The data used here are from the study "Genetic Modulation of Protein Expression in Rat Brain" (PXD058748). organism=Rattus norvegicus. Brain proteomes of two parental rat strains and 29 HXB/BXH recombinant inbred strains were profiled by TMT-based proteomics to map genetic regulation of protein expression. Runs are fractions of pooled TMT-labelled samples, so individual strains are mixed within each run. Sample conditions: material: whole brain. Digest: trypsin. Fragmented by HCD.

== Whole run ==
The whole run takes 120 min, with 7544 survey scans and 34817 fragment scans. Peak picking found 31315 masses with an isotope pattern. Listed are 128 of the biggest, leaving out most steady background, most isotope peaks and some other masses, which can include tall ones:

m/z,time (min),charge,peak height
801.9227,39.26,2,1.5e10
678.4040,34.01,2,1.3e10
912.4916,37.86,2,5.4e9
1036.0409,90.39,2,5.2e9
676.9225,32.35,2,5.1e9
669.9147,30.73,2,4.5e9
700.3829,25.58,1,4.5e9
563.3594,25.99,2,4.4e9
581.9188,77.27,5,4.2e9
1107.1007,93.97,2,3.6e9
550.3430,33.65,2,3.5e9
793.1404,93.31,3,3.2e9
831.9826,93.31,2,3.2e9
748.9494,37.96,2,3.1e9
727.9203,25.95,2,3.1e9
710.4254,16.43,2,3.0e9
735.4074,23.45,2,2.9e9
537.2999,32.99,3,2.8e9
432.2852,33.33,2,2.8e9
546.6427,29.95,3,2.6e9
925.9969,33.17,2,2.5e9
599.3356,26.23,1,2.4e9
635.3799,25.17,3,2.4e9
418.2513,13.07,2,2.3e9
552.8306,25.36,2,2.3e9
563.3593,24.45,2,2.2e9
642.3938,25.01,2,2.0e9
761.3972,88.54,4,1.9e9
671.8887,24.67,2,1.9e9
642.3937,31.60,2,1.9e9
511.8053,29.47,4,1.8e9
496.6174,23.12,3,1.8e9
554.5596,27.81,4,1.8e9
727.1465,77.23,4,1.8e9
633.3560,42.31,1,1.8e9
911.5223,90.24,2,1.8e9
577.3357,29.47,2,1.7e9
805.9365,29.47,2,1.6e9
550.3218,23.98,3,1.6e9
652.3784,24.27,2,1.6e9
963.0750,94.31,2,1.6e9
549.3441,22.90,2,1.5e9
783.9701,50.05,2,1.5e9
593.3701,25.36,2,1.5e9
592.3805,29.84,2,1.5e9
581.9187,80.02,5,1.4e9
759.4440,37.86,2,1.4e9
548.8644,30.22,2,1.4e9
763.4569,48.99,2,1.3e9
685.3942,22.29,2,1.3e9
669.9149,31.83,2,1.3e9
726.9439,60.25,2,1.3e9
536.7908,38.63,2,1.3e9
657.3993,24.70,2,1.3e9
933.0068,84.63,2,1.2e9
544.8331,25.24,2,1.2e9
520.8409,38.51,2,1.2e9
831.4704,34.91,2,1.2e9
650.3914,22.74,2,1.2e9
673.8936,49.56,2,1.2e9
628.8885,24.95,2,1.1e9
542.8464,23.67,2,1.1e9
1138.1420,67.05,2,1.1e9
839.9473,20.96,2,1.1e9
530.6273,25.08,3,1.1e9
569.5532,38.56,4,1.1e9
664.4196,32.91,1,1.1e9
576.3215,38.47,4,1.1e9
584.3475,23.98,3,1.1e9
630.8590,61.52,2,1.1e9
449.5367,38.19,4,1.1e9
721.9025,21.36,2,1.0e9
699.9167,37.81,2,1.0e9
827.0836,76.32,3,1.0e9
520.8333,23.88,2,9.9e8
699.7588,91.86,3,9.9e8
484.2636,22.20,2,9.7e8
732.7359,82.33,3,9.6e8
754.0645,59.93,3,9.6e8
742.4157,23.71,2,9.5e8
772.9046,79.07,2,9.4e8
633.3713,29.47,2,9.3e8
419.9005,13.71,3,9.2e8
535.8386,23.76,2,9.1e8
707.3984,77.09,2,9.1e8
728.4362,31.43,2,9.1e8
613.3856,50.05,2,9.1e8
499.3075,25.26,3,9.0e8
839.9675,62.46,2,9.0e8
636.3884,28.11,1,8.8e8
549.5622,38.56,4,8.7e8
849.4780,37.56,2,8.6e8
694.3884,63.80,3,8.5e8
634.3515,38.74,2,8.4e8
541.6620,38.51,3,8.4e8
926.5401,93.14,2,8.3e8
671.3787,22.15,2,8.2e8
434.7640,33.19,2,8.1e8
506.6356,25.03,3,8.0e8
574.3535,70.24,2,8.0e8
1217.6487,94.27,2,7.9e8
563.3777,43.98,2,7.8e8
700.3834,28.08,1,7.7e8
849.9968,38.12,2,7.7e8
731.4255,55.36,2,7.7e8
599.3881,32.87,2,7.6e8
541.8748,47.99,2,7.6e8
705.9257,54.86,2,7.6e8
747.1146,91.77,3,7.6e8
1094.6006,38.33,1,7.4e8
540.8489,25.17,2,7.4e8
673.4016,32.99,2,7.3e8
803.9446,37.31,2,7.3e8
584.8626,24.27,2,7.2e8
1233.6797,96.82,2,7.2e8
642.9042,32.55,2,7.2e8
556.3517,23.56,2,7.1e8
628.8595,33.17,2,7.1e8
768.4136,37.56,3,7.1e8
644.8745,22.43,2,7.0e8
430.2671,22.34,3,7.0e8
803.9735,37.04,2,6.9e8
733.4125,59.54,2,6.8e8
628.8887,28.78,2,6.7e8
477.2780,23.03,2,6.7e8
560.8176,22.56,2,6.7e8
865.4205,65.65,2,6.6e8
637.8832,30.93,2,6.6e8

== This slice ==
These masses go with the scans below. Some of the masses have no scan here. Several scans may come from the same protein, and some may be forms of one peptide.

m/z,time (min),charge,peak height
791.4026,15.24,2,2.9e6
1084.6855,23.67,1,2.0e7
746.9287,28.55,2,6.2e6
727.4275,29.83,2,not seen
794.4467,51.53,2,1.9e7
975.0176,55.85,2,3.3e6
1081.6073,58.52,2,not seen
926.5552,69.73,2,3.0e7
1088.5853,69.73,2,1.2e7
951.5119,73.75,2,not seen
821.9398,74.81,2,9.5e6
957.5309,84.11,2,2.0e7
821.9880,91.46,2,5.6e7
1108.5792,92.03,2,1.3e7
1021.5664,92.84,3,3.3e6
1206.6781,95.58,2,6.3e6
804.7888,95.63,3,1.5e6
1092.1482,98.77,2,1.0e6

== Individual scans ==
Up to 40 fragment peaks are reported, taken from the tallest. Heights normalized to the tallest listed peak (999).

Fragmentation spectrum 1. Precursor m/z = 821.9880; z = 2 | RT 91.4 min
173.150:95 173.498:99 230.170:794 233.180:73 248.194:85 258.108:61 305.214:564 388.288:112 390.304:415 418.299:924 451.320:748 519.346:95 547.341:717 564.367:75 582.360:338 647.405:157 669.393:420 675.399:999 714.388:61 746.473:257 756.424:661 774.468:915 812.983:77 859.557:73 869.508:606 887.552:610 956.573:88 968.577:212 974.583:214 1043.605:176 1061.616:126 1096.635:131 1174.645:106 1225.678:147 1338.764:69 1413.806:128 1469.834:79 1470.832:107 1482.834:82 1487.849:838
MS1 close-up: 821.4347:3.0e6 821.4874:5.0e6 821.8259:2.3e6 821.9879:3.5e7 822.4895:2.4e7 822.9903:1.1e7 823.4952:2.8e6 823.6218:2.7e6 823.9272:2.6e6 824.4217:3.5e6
Peak assignments:
| m/z | ion |
|---|---|
| 451.32 | y1+ |
| 582.36 | y2+ |
| 669.39 | y3+ |
| 756.42 | y4+ |
| 869.51 | y5+ |
| 968.58 | y6+ |
| 1096.64 | y7+ |
| 1225.68 | y8+ |
| 418.30 | b1+ |
| 547.34 | b2+ |
| 675.40 | b3+ |
| 774.47 | b4+ |
| 887.55 | b5+ |
| 974.58 | b6+ |
| 1061.62 | b7+ |
| 956.57 | b6-H2O+ |
| 1043.61 | b7-H2O+ |
| 1174.65 | b8-H2O+ |
| 390.30 | a1+ |
| 519.35 | a2+ |
| 647.41 | a3+ |
| 746.47 | a4+ |
| 859.56 | a5+ |
| 812.98 | p-H2O++ |
| 258.11 | internal EQ |
| 305.21 | intact tag |
Leading candidate: [TMTpro]-LEQVLSSMK[TMTpro] [almost certain]

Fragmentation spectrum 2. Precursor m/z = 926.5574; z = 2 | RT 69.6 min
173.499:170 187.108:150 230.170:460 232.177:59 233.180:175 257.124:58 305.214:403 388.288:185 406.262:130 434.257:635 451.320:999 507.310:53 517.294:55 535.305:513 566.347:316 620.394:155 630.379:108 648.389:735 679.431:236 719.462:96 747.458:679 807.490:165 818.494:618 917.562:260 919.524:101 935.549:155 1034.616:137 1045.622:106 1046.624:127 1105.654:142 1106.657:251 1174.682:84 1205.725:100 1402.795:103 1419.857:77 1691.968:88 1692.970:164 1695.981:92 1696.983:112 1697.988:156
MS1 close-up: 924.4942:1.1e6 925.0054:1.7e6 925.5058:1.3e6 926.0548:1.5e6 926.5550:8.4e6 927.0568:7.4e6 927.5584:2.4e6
Peak assignments:
| m/z | ion |
|---|---|
| 451.32 | y1+ |
| 566.35 | y2+ |
| 679.43 | y3+ |
| 807.49 | y4+ |
| 935.55 | y5+ |
| 1034.62 | y6+ |
| 1105.65 | y7+ |
| 434.26 | b1+ |
| 535.31 | b2+ |
| 648.39 | b3+ |
| 747.46 | b4+ |
| 818.49 | b5+ |
| 917.56 | b6+ |
| 1045.62 | b7+ |
| 517.29 | b2-H2O+ |
| 630.38 | b3-H2O+ |
| 406.26 | a1+ |
| 507.31 | a2+ |
| 620.39 | a3+ |
| 719.46 | a4+ |
| 257.12 | internal QQ |
| 305.21 | intact tag |
| 1046.62 | b7+ isotope |
Leading candidate: [TMTpro]-ETLVAVQQLDK[TMTpro] [almost certain]

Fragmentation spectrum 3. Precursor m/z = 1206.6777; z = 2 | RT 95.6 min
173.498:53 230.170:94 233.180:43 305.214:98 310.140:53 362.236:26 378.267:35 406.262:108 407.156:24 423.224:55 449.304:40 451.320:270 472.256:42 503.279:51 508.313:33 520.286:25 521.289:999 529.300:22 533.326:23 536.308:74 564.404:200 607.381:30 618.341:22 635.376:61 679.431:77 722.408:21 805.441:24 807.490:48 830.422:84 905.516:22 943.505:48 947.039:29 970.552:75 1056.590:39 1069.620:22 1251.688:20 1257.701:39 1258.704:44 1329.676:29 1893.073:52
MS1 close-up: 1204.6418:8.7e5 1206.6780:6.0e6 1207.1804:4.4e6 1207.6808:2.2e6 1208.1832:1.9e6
Peak assignments:
| m/z | ion |
|---|---|
| 451.32 | y1+ |
| 564.40 | y2+ |
| 679.43 | y3+ |
| 807.49 | y4+ |
| 970.55 | y5+ |
| 1069.62 | y6+ |
| 1257.70 | y8+ |
| 406.26 | b1+ |
| 521.29 | b2+ |
| 618.34 | b3+ |
| 830.42 | b5+ |
| 943.51 | b6+ |
| 1056.59 | b7+ |
| 503.28 | b2-H2O+ |
| 378.27 | a1+ |
| 310.14 | internal DPP |
| 407.16 | internal YQD |
| 423.22 | internal PPDL |
| 536.31 | internal PPDLL |
| 635.38 | internal PPDLLV |
| 305.21 | intact tag |
| 1258.70 | y8+ isotope |
Leading candidate: [TMTpro]-TDPPDLLVSTVYQDIK[TMTpro] [almost certain]

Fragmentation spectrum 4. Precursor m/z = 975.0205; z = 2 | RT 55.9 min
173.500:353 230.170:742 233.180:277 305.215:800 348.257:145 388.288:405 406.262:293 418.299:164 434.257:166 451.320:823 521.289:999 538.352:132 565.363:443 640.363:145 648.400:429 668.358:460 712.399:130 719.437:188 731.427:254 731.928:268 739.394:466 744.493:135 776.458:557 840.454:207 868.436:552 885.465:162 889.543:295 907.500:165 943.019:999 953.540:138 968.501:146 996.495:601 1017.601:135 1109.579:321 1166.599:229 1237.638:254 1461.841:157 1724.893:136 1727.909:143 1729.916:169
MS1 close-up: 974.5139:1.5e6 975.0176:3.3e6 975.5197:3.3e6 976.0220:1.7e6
Peak assignments:
| m/z | ion |
|---|---|
| 451.32 | y1+ |
| 565.36 | y2+ |
| 712.40 | y3+ |
| 840.45 | y5+ |
| 953.54 | y6+ |
| 406.26 | b1+ |
| 521.29 | b2+ |
| 668.36 | b3+ |
| 739.39 | b4+ |
| 868.44 | b5+ |
| 996.50 | b6+ |
| 1109.58 | b7+ |
| 1166.60 | b8+ |
| 1237.64 | b9+ |
| 648.40 | y3-CH4SO+ |
| 719.44 | y4-CH4SO+ |
| 776.46 | y5-CH4SO+ |
| 889.54 | y6-CH4SO+ |
| 1017.60 | y7-CH4SO+ |
| 640.36 | a3+ |
| 968.50 | a6+ |
| 943.02 | p-CH4SO++ |
| 305.22 | intact tag |
Leading candidate: [TMTpro]-TDFAEQLGAM[Oxidation]NK[TMTpro] [almost certain]

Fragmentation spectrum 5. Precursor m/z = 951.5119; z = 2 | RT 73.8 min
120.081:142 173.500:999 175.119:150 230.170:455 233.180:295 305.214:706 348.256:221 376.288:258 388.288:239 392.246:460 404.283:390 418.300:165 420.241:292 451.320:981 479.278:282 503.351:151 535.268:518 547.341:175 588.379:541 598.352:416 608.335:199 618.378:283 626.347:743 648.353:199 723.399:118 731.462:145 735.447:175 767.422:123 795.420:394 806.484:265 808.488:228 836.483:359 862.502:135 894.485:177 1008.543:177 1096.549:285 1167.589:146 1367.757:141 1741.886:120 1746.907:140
Peak assignments:
| m/z | ion |
|---|---|
| 451.32 | y1+ |
| 588.38 | y2+ |
| 735.45 | y3+ |
| 806.48 | y4+ |
| 1008.54 | y6+ |
| 1367.76 | y9+ |
| 420.24 | b1+ |
| 535.27 | b2+ |
| 648.35 | b3+ |
| 795.42 | b4+ |
| 894.49 | b5+ |
| 1096.55 | b7+ |
| 1167.59 | b8+ |
| 392.25 | a1+ |
| 767.42 | a4+ |
| 120.08 | imm(F) |
| 305.21 | intact tag |
Leading candidate: [TMTpro]-DDLFVSDAFHK[TMTpro] [almost certain]

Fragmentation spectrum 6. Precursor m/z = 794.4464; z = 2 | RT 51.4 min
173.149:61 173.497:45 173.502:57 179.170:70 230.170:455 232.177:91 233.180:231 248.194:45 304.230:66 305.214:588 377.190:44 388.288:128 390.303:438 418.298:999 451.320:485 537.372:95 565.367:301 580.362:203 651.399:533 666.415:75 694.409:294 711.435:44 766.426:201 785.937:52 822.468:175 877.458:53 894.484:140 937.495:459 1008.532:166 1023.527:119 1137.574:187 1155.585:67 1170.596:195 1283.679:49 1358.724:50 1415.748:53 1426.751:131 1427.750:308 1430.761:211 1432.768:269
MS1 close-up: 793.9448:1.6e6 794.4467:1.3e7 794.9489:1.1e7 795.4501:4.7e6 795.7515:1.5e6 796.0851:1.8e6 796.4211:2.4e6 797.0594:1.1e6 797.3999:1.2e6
Peak assignments:
| m/z | ion |
|---|---|
| 451.32 | y1+ |
| 580.36 | y2+ |
| 651.40 | y3+ |
| 766.43 | y4+ |
| 894.48 | y5+ |
| 1023.53 | y6+ |
| 1170.60 | y7+ |
| 418.30 | b1+ |
| 565.37 | b2+ |
| 694.41 | b3+ |
| 822.47 | b4+ |
| 937.50 | b5+ |
| 1008.53 | b6+ |
| 1137.57 | b7+ |
| 877.46 | y5-NH3+ |
| 390.30 | a1+ |
| 537.37 | a2+ |
| 666.42 | a3+ |
| 785.94 | p-NH3++ |
| 305.21 | intact tag |
Leading candidate: [TMTpro]-LFEQDAEK[TMTpro] [almost certain]

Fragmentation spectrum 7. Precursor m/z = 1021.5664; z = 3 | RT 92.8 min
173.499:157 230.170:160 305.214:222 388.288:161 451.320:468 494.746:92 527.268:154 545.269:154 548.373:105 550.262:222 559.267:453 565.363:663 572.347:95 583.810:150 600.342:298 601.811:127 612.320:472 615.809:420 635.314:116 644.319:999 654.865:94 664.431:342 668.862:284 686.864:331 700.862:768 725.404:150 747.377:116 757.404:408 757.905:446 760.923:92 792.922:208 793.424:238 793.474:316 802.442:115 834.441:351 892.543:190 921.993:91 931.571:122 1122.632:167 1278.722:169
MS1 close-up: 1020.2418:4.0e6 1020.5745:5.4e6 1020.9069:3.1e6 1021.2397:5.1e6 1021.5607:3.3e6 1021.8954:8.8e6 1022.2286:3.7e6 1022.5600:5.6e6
Peak assignments:
| m/z | ion |
|---|---|
| 451.32 | y1+ |
| 565.36 | y2+ |
| 664.43 | y3+ |
| 793.47 | y4+ |
| 892.54 | y5+ |
| 1122.63 | y7+ |
| 1278.72 | y9+ |
| 600.34 | b3+ |
| 747.38 | b4+ |
| 494.75 | b7++ |
| 559.27 | b8++ |
| 615.81 | b9++ |
| 644.32 | b10++ |
| 700.86 | b11++ |
| 757.40 | b12++ |
| 792.92 | b13++ |
| 550.26 | b8-H2O++ |
| 635.31 | b10-H2O++ |
| 834.44 | b14-H2O++ |
| 572.35 | a3+ |
| 305.21 | intact tag |
| 757.91 | b12++ isotope |
| 793.42 | b13++ isotope |
Leading candidate: [TMTpro]-GTHM[Oxidation]GPSEIGLLATVGVTEVEVNK[TMTpro] [highly likely]

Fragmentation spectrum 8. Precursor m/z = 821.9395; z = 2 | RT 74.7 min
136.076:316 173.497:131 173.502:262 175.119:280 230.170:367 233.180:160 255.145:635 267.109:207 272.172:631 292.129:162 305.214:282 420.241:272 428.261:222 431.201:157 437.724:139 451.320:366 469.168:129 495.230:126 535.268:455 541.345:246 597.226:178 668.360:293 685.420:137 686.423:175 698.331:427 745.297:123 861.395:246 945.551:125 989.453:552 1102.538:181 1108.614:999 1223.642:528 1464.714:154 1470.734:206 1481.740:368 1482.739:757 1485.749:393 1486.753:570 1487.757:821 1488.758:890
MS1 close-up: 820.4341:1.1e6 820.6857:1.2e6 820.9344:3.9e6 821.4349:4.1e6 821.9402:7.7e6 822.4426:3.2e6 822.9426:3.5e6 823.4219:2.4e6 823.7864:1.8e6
Peak assignments:
| m/z | ion |
|---|---|
| 175.12 | y1+ |
| 272.17 | y2+ |
| 428.26 | y4+ |
| 541.35 | y5+ |
| 945.55 | y8+ |
| 1108.61 | y9+ |
| 1223.64 | y10+ |
| 420.24 | b1+ |
| 535.27 | b2+ |
| 698.33 | b3+ |
| 861.40 | b4+ |
| 989.45 | b5+ |
| 1102.54 | b6+ |
| 255.15 | y2-NH3+ |
| 292.13 | internal YQ |
| 136.08 | imm(Y) |
| 305.21 | intact tag |
Leading candidate: [TMTpro]-DDYYQILGVPR [almost certain]

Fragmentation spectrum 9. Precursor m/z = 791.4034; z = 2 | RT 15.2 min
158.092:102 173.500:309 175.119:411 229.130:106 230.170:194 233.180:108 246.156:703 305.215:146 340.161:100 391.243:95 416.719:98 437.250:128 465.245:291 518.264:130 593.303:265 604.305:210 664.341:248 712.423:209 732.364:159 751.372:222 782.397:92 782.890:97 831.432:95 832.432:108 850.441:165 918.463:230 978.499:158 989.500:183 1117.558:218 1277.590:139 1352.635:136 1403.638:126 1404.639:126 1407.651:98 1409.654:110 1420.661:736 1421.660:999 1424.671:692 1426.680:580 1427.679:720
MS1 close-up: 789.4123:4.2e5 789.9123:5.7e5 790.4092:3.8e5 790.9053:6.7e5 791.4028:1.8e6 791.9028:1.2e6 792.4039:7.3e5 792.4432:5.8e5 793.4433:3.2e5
Peak assignments:
| m/z | ion |
|---|---|
| 175.12 | y1+ |
| 246.16 | y2+ |
| 604.31 | y6+ |
| 732.36 | y7+ |
| 831.43 | y8+ |
| 918.46 | y9+ |
| 989.50 | y10+ |
| 1117.56 | y11+ |
| 465.25 | b1+ |
| 593.30 | b2+ |
| 664.34 | b3+ |
| 751.37 | b4+ |
| 850.44 | b5+ |
| 978.50 | b6+ |
| 158.09 | y1-NH3+ |
| 229.13 | y2-NH3+ |
| 832.43 | b5-H2O+ |
| 437.25 | a1+ |
| 782.40 | p-H2O++ |
| 782.89 | p-NH3++ |
| 305.22 | intact tag |
Leading candidate: [TMTpro]-C[Carbamidomethyl]QASVQGATEAR [almost certain]

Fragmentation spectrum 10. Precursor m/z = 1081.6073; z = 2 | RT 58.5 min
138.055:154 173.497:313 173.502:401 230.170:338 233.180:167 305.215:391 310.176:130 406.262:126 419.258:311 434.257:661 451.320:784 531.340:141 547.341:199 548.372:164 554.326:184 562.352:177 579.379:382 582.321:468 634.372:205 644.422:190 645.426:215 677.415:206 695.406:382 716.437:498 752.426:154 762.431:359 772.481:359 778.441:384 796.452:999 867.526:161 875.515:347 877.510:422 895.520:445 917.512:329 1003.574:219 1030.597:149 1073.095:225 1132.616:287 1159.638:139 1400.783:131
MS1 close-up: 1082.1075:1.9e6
Peak assignments:
| m/z | ion |
|---|---|
| 451.32 | y1+ |
| 579.38 | y2+ |
| 716.44 | y3+ |
| 917.51 | y5+ |
| 1030.60 | y6+ |
| 1159.64 | y7+ |
| 1400.78 | y9+ |
| 434.26 | b1+ |
| 547.34 | b2+ |
| 634.37 | b3+ |
| 762.43 | b4+ |
| 875.52 | b5+ |
| 1003.57 | b6+ |
| 1132.62 | b7+ |
| 562.35 | y2-NH3+ |
| 406.26 | a1+ |
| 1073.10 | p-NH3++ |
| 305.22 | intact tag |
Leading candidate: [TMTpro]-ELSQLQELSNHQK[TMTpro] [almost certain]

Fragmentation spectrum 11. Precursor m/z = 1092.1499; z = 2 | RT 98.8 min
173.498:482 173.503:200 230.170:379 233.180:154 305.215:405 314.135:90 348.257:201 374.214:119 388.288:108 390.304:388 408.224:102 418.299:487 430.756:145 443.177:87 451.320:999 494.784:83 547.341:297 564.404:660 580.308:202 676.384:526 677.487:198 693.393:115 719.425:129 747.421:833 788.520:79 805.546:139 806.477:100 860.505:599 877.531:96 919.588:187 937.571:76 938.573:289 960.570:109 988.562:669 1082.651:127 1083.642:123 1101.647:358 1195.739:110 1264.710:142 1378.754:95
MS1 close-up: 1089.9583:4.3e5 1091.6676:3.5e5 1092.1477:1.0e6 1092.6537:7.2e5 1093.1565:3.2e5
Peak assignments:
| m/z | ion |
|---|---|
| 451.32 | y1+ |
| 564.40 | y2+ |
| 677.49 | y3+ |
| 805.55 | y4+ |
| 919.59 | y5+ |
| 1082.65 | y6+ |
| 1195.74 | y7+ |
| 418.30 | b1+ |
| 547.34 | b2+ |
| 676.38 | b3+ |
| 747.42 | b4+ |
| 860.51 | b5+ |
| 988.56 | b6+ |
| 1101.65 | b7+ |
| 1264.71 | b8+ |
| 1378.75 | b9+ |
| 788.52 | y4-NH3+ |
| 390.30 | a1+ |
| 719.43 | a4+ |
| 960.57 | a6+ |
| 1083.64 | p-NH3++ |
| 305.22 | intact tag |
Leading candidate: [TMTpro]-IEEALQLYNQIIK[TMTpro] [almost certain]

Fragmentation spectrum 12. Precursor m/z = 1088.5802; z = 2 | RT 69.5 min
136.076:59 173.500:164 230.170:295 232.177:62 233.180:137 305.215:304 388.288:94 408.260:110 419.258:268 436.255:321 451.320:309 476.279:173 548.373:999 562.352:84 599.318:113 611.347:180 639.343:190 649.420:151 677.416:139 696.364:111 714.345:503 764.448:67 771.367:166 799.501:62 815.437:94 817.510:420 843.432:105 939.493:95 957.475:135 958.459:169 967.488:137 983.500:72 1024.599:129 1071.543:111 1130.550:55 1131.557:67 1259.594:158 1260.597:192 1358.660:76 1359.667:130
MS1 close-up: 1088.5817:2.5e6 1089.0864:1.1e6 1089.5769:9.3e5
Peak assignments:
| m/z | ion |
|---|---|
| 451.32 | y1+ |
| 677.42 | y3+ |
| 764.45 | y4+ |
| 983.50 | b6+ |
| 562.35 | y2-H2O+ |
| 305.22 | intact tag |
Leading candidate: [TMTpro]-FTIDSDAISASSPEK[TMTpro] [highly likely]

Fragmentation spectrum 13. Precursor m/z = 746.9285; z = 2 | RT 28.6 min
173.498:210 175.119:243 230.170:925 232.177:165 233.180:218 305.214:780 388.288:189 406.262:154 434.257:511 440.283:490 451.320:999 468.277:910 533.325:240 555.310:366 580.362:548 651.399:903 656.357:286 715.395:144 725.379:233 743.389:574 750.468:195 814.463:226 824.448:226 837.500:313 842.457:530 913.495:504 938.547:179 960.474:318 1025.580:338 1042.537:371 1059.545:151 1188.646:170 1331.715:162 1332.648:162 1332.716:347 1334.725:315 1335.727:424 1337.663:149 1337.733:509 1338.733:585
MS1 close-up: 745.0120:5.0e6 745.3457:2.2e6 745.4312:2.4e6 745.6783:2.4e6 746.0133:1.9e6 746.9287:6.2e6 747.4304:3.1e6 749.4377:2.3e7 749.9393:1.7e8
Peak assignments:
| m/z | ion |
|---|---|
| 451.32 | y1+ |
| 580.36 | y2+ |
| 651.40 | y3+ |
| 750.47 | y4+ |
| 837.50 | y5+ |
| 938.55 | y6+ |
| 1025.58 | y7+ |
| 468.28 | b1+ |
| 555.31 | b2+ |
| 656.36 | b3+ |
| 743.39 | b4+ |
| 842.46 | b5+ |
| 913.50 | b6+ |
| 1042.54 | b7+ |
| 725.38 | b4-H2O+ |
| 824.45 | b5-H2O+ |
| 440.28 | a1+ |
| 715.40 | a4+ |
| 814.46 | a5+ |
| 305.21 | intact tag |
Leading candidate: [TMTpro]-YSTSVAEK[TMTpro] [almost certain]

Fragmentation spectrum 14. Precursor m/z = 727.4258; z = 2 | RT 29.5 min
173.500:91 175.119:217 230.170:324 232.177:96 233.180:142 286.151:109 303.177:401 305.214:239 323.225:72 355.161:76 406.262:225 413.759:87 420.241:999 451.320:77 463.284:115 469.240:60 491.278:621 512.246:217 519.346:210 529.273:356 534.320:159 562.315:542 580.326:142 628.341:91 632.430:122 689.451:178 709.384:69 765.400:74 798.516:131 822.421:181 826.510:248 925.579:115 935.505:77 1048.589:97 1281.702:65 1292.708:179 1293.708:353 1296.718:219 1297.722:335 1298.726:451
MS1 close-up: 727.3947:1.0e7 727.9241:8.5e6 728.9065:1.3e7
Peak assignments:
| m/z | ion |
|---|---|
| 175.12 | y1+ |
| 303.18 | y2+ |
| 529.27 | y4+ |
| 628.34 | y5+ |
| 765.40 | y6+ |
| 822.42 | y7+ |
| 935.51 | y8+ |
| 1048.59 | y9+ |
| 406.26 | b1+ |
| 519.35 | b2+ |
| 632.43 | b3+ |
| 689.45 | b4+ |
| 826.51 | b5+ |
| 413.76 | b5++ |
| 925.58 | b6+ |
| 286.15 | y2-NH3+ |
| 512.25 | y4-NH3+ |
| 798.52 | a5+ |
| 355.16 | internal PEQ |
| 305.21 | intact tag |
Leading candidate: [TMTpro]-TLIGHVPEQR [almost certain]

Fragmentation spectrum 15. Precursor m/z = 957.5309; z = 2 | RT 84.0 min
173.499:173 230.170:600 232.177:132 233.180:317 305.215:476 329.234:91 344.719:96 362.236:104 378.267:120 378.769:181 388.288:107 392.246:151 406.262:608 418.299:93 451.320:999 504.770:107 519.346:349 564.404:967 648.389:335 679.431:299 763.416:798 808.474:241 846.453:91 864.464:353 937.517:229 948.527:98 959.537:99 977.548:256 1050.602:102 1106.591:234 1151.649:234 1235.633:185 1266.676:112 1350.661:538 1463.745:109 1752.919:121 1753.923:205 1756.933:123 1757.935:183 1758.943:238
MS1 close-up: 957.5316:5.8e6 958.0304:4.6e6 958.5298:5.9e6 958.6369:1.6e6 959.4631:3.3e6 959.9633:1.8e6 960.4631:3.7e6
Peak assignments:
| m/z | ion |
|---|---|
| 451.32 | y1+ |
| 564.40 | y2+ |
| 679.43 | y3+ |
| 808.47 | y4+ |
| 937.52 | y5+ |
| 1050.60 | y6+ |
| 1151.65 | y7+ |
| 1266.68 | y8+ |
| 406.26 | b1+ |
| 519.35 | b2+ |
| 648.39 | b3+ |
| 763.42 | b4+ |
| 864.46 | b5+ |
| 977.55 | b6+ |
| 1106.59 | b7+ |
| 1235.63 | b8+ |
| 1350.66 | b9+ |
| 1463.75 | b10+ |
| 846.45 | b5-H2O+ |
| 959.54 | b6-H2O+ |
| 378.27 | a1+ |
| 948.53 | p-H2O++ |
| 305.22 | intact tag |
Leading candidate: [TMTpro]-TLEDTLEEDIK[TMTpro] [almost certain]

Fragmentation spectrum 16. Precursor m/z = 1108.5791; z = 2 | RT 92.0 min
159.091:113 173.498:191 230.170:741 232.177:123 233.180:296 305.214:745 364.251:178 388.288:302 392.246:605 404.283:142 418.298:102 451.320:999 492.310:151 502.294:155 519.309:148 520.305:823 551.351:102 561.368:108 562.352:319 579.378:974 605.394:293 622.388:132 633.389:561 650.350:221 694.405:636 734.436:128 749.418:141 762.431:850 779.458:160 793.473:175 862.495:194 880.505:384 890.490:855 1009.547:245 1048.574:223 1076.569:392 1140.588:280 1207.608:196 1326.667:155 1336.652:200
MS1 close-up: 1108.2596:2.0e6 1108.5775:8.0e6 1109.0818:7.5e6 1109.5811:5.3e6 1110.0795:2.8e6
Peak assignments:
| m/z | ion |
|---|---|
| 451.32 | y1+ |
| 579.38 | y2+ |
| 694.41 | y3+ |
| 793.47 | y4+ |
| 880.51 | y5+ |
| 1009.55 | y6+ |
| 1140.59 | y7+ |
| 1326.67 | y8+ |
| 392.25 | b1+ |
| 520.31 | b2+ |
| 633.39 | b3+ |
| 762.43 | b4+ |
| 890.49 | b5+ |
| 1076.57 | b6+ |
| 1207.61 | b7+ |
| 1336.65 | b8+ |
| 561.37 | y2-H2O+ |
| 562.35 | y2-NH3+ |
| 862.50 | y5-H2O+ |
| 502.29 | b2-H2O+ |
| 364.25 | a1+ |
| 492.31 | a2+ |
| 605.39 | a3+ |
| 734.44 | a4+ |
| 1048.57 | a6+ |
| 159.09 | imm(W) |
| 305.21 | intact tag |
Leading candidate: [TMTpro]-SQLEQWMESVDQK[TMTpro] [almost certain]

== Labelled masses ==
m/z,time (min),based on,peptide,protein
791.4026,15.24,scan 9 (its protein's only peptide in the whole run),[TMTpro]-C[Carbamidomethyl]QASVQGATEAR,Pomgnt2 (rests on one peptide)
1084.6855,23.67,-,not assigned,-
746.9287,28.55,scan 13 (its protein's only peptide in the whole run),[TMTpro]-YSTSVAEK[TMTpro],Rab11fip2 (rests on one peptide)
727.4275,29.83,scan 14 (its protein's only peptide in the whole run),[TMTpro]-TLIGHVPEQR,Pck2 (rests on one peptide)
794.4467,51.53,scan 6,[TMTpro]-LFEQDAEK[TMTpro],Kalrn (or a close relative)
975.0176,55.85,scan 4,[TMTpro]-TDFAEQLGAM[Oxidation]NK[TMTpro],Syne1
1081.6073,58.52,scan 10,[TMTpro]-ELSQLQELSNHQK[TMTpro],Kif5c
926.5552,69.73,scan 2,[TMTpro]-ETLVAVQQLDK[TMTpro],Syne1
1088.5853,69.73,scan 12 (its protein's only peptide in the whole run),[TMTpro]-FTIDSDAISASSPEK[TMTpro],Tiam1 (rests on one peptide)
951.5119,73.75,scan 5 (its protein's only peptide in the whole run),[TMTpro]-DDLFVSDAFHK[TMTpro],Antithrombin-III (A6ID68) (rests on one peptide)
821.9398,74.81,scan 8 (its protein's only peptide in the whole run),[TMTpro]-DDYYQILGVPR,Dnaja3 (rests on one peptide)
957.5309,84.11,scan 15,[TMTpro]-TLEDTLEEDIK[TMTpro],Syne1
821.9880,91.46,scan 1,[TMTpro]-LEQVLSSMK[TMTpro],Idh3B
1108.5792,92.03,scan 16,[TMTpro]-SQLEQWMESVDQK[TMTpro],Syne1
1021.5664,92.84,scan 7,[TMTpro]-GTHM[Oxidation]GPSEIGLLATVGVTEVEVNK[TMTpro],Gphn
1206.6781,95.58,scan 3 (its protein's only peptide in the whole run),[TMTpro]-TDPPDLLVSTVYQDIK[TMTpro],Ajm1 (rests on one peptide)
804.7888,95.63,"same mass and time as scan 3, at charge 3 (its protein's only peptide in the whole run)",[TMTpro]-TDPPDLLVSTVYQDIK[TMTpro],Ajm1 (rests on one peptide)
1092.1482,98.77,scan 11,[TMTpro]-IEEALQLYNQIIK[TMTpro],Signal recognition particle subunit SRP72 (A6JCW4)

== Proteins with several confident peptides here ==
- Scans 2, 4, 15 and 16: 4 peptides of Spectrin repeat containing nuclear envelope protein 1 (Syne1, A0ABK0LEP2). These scans cover residues 1417-1427, 2731-2743, 6993-7004 and 7885-7895 of its 8820 residues.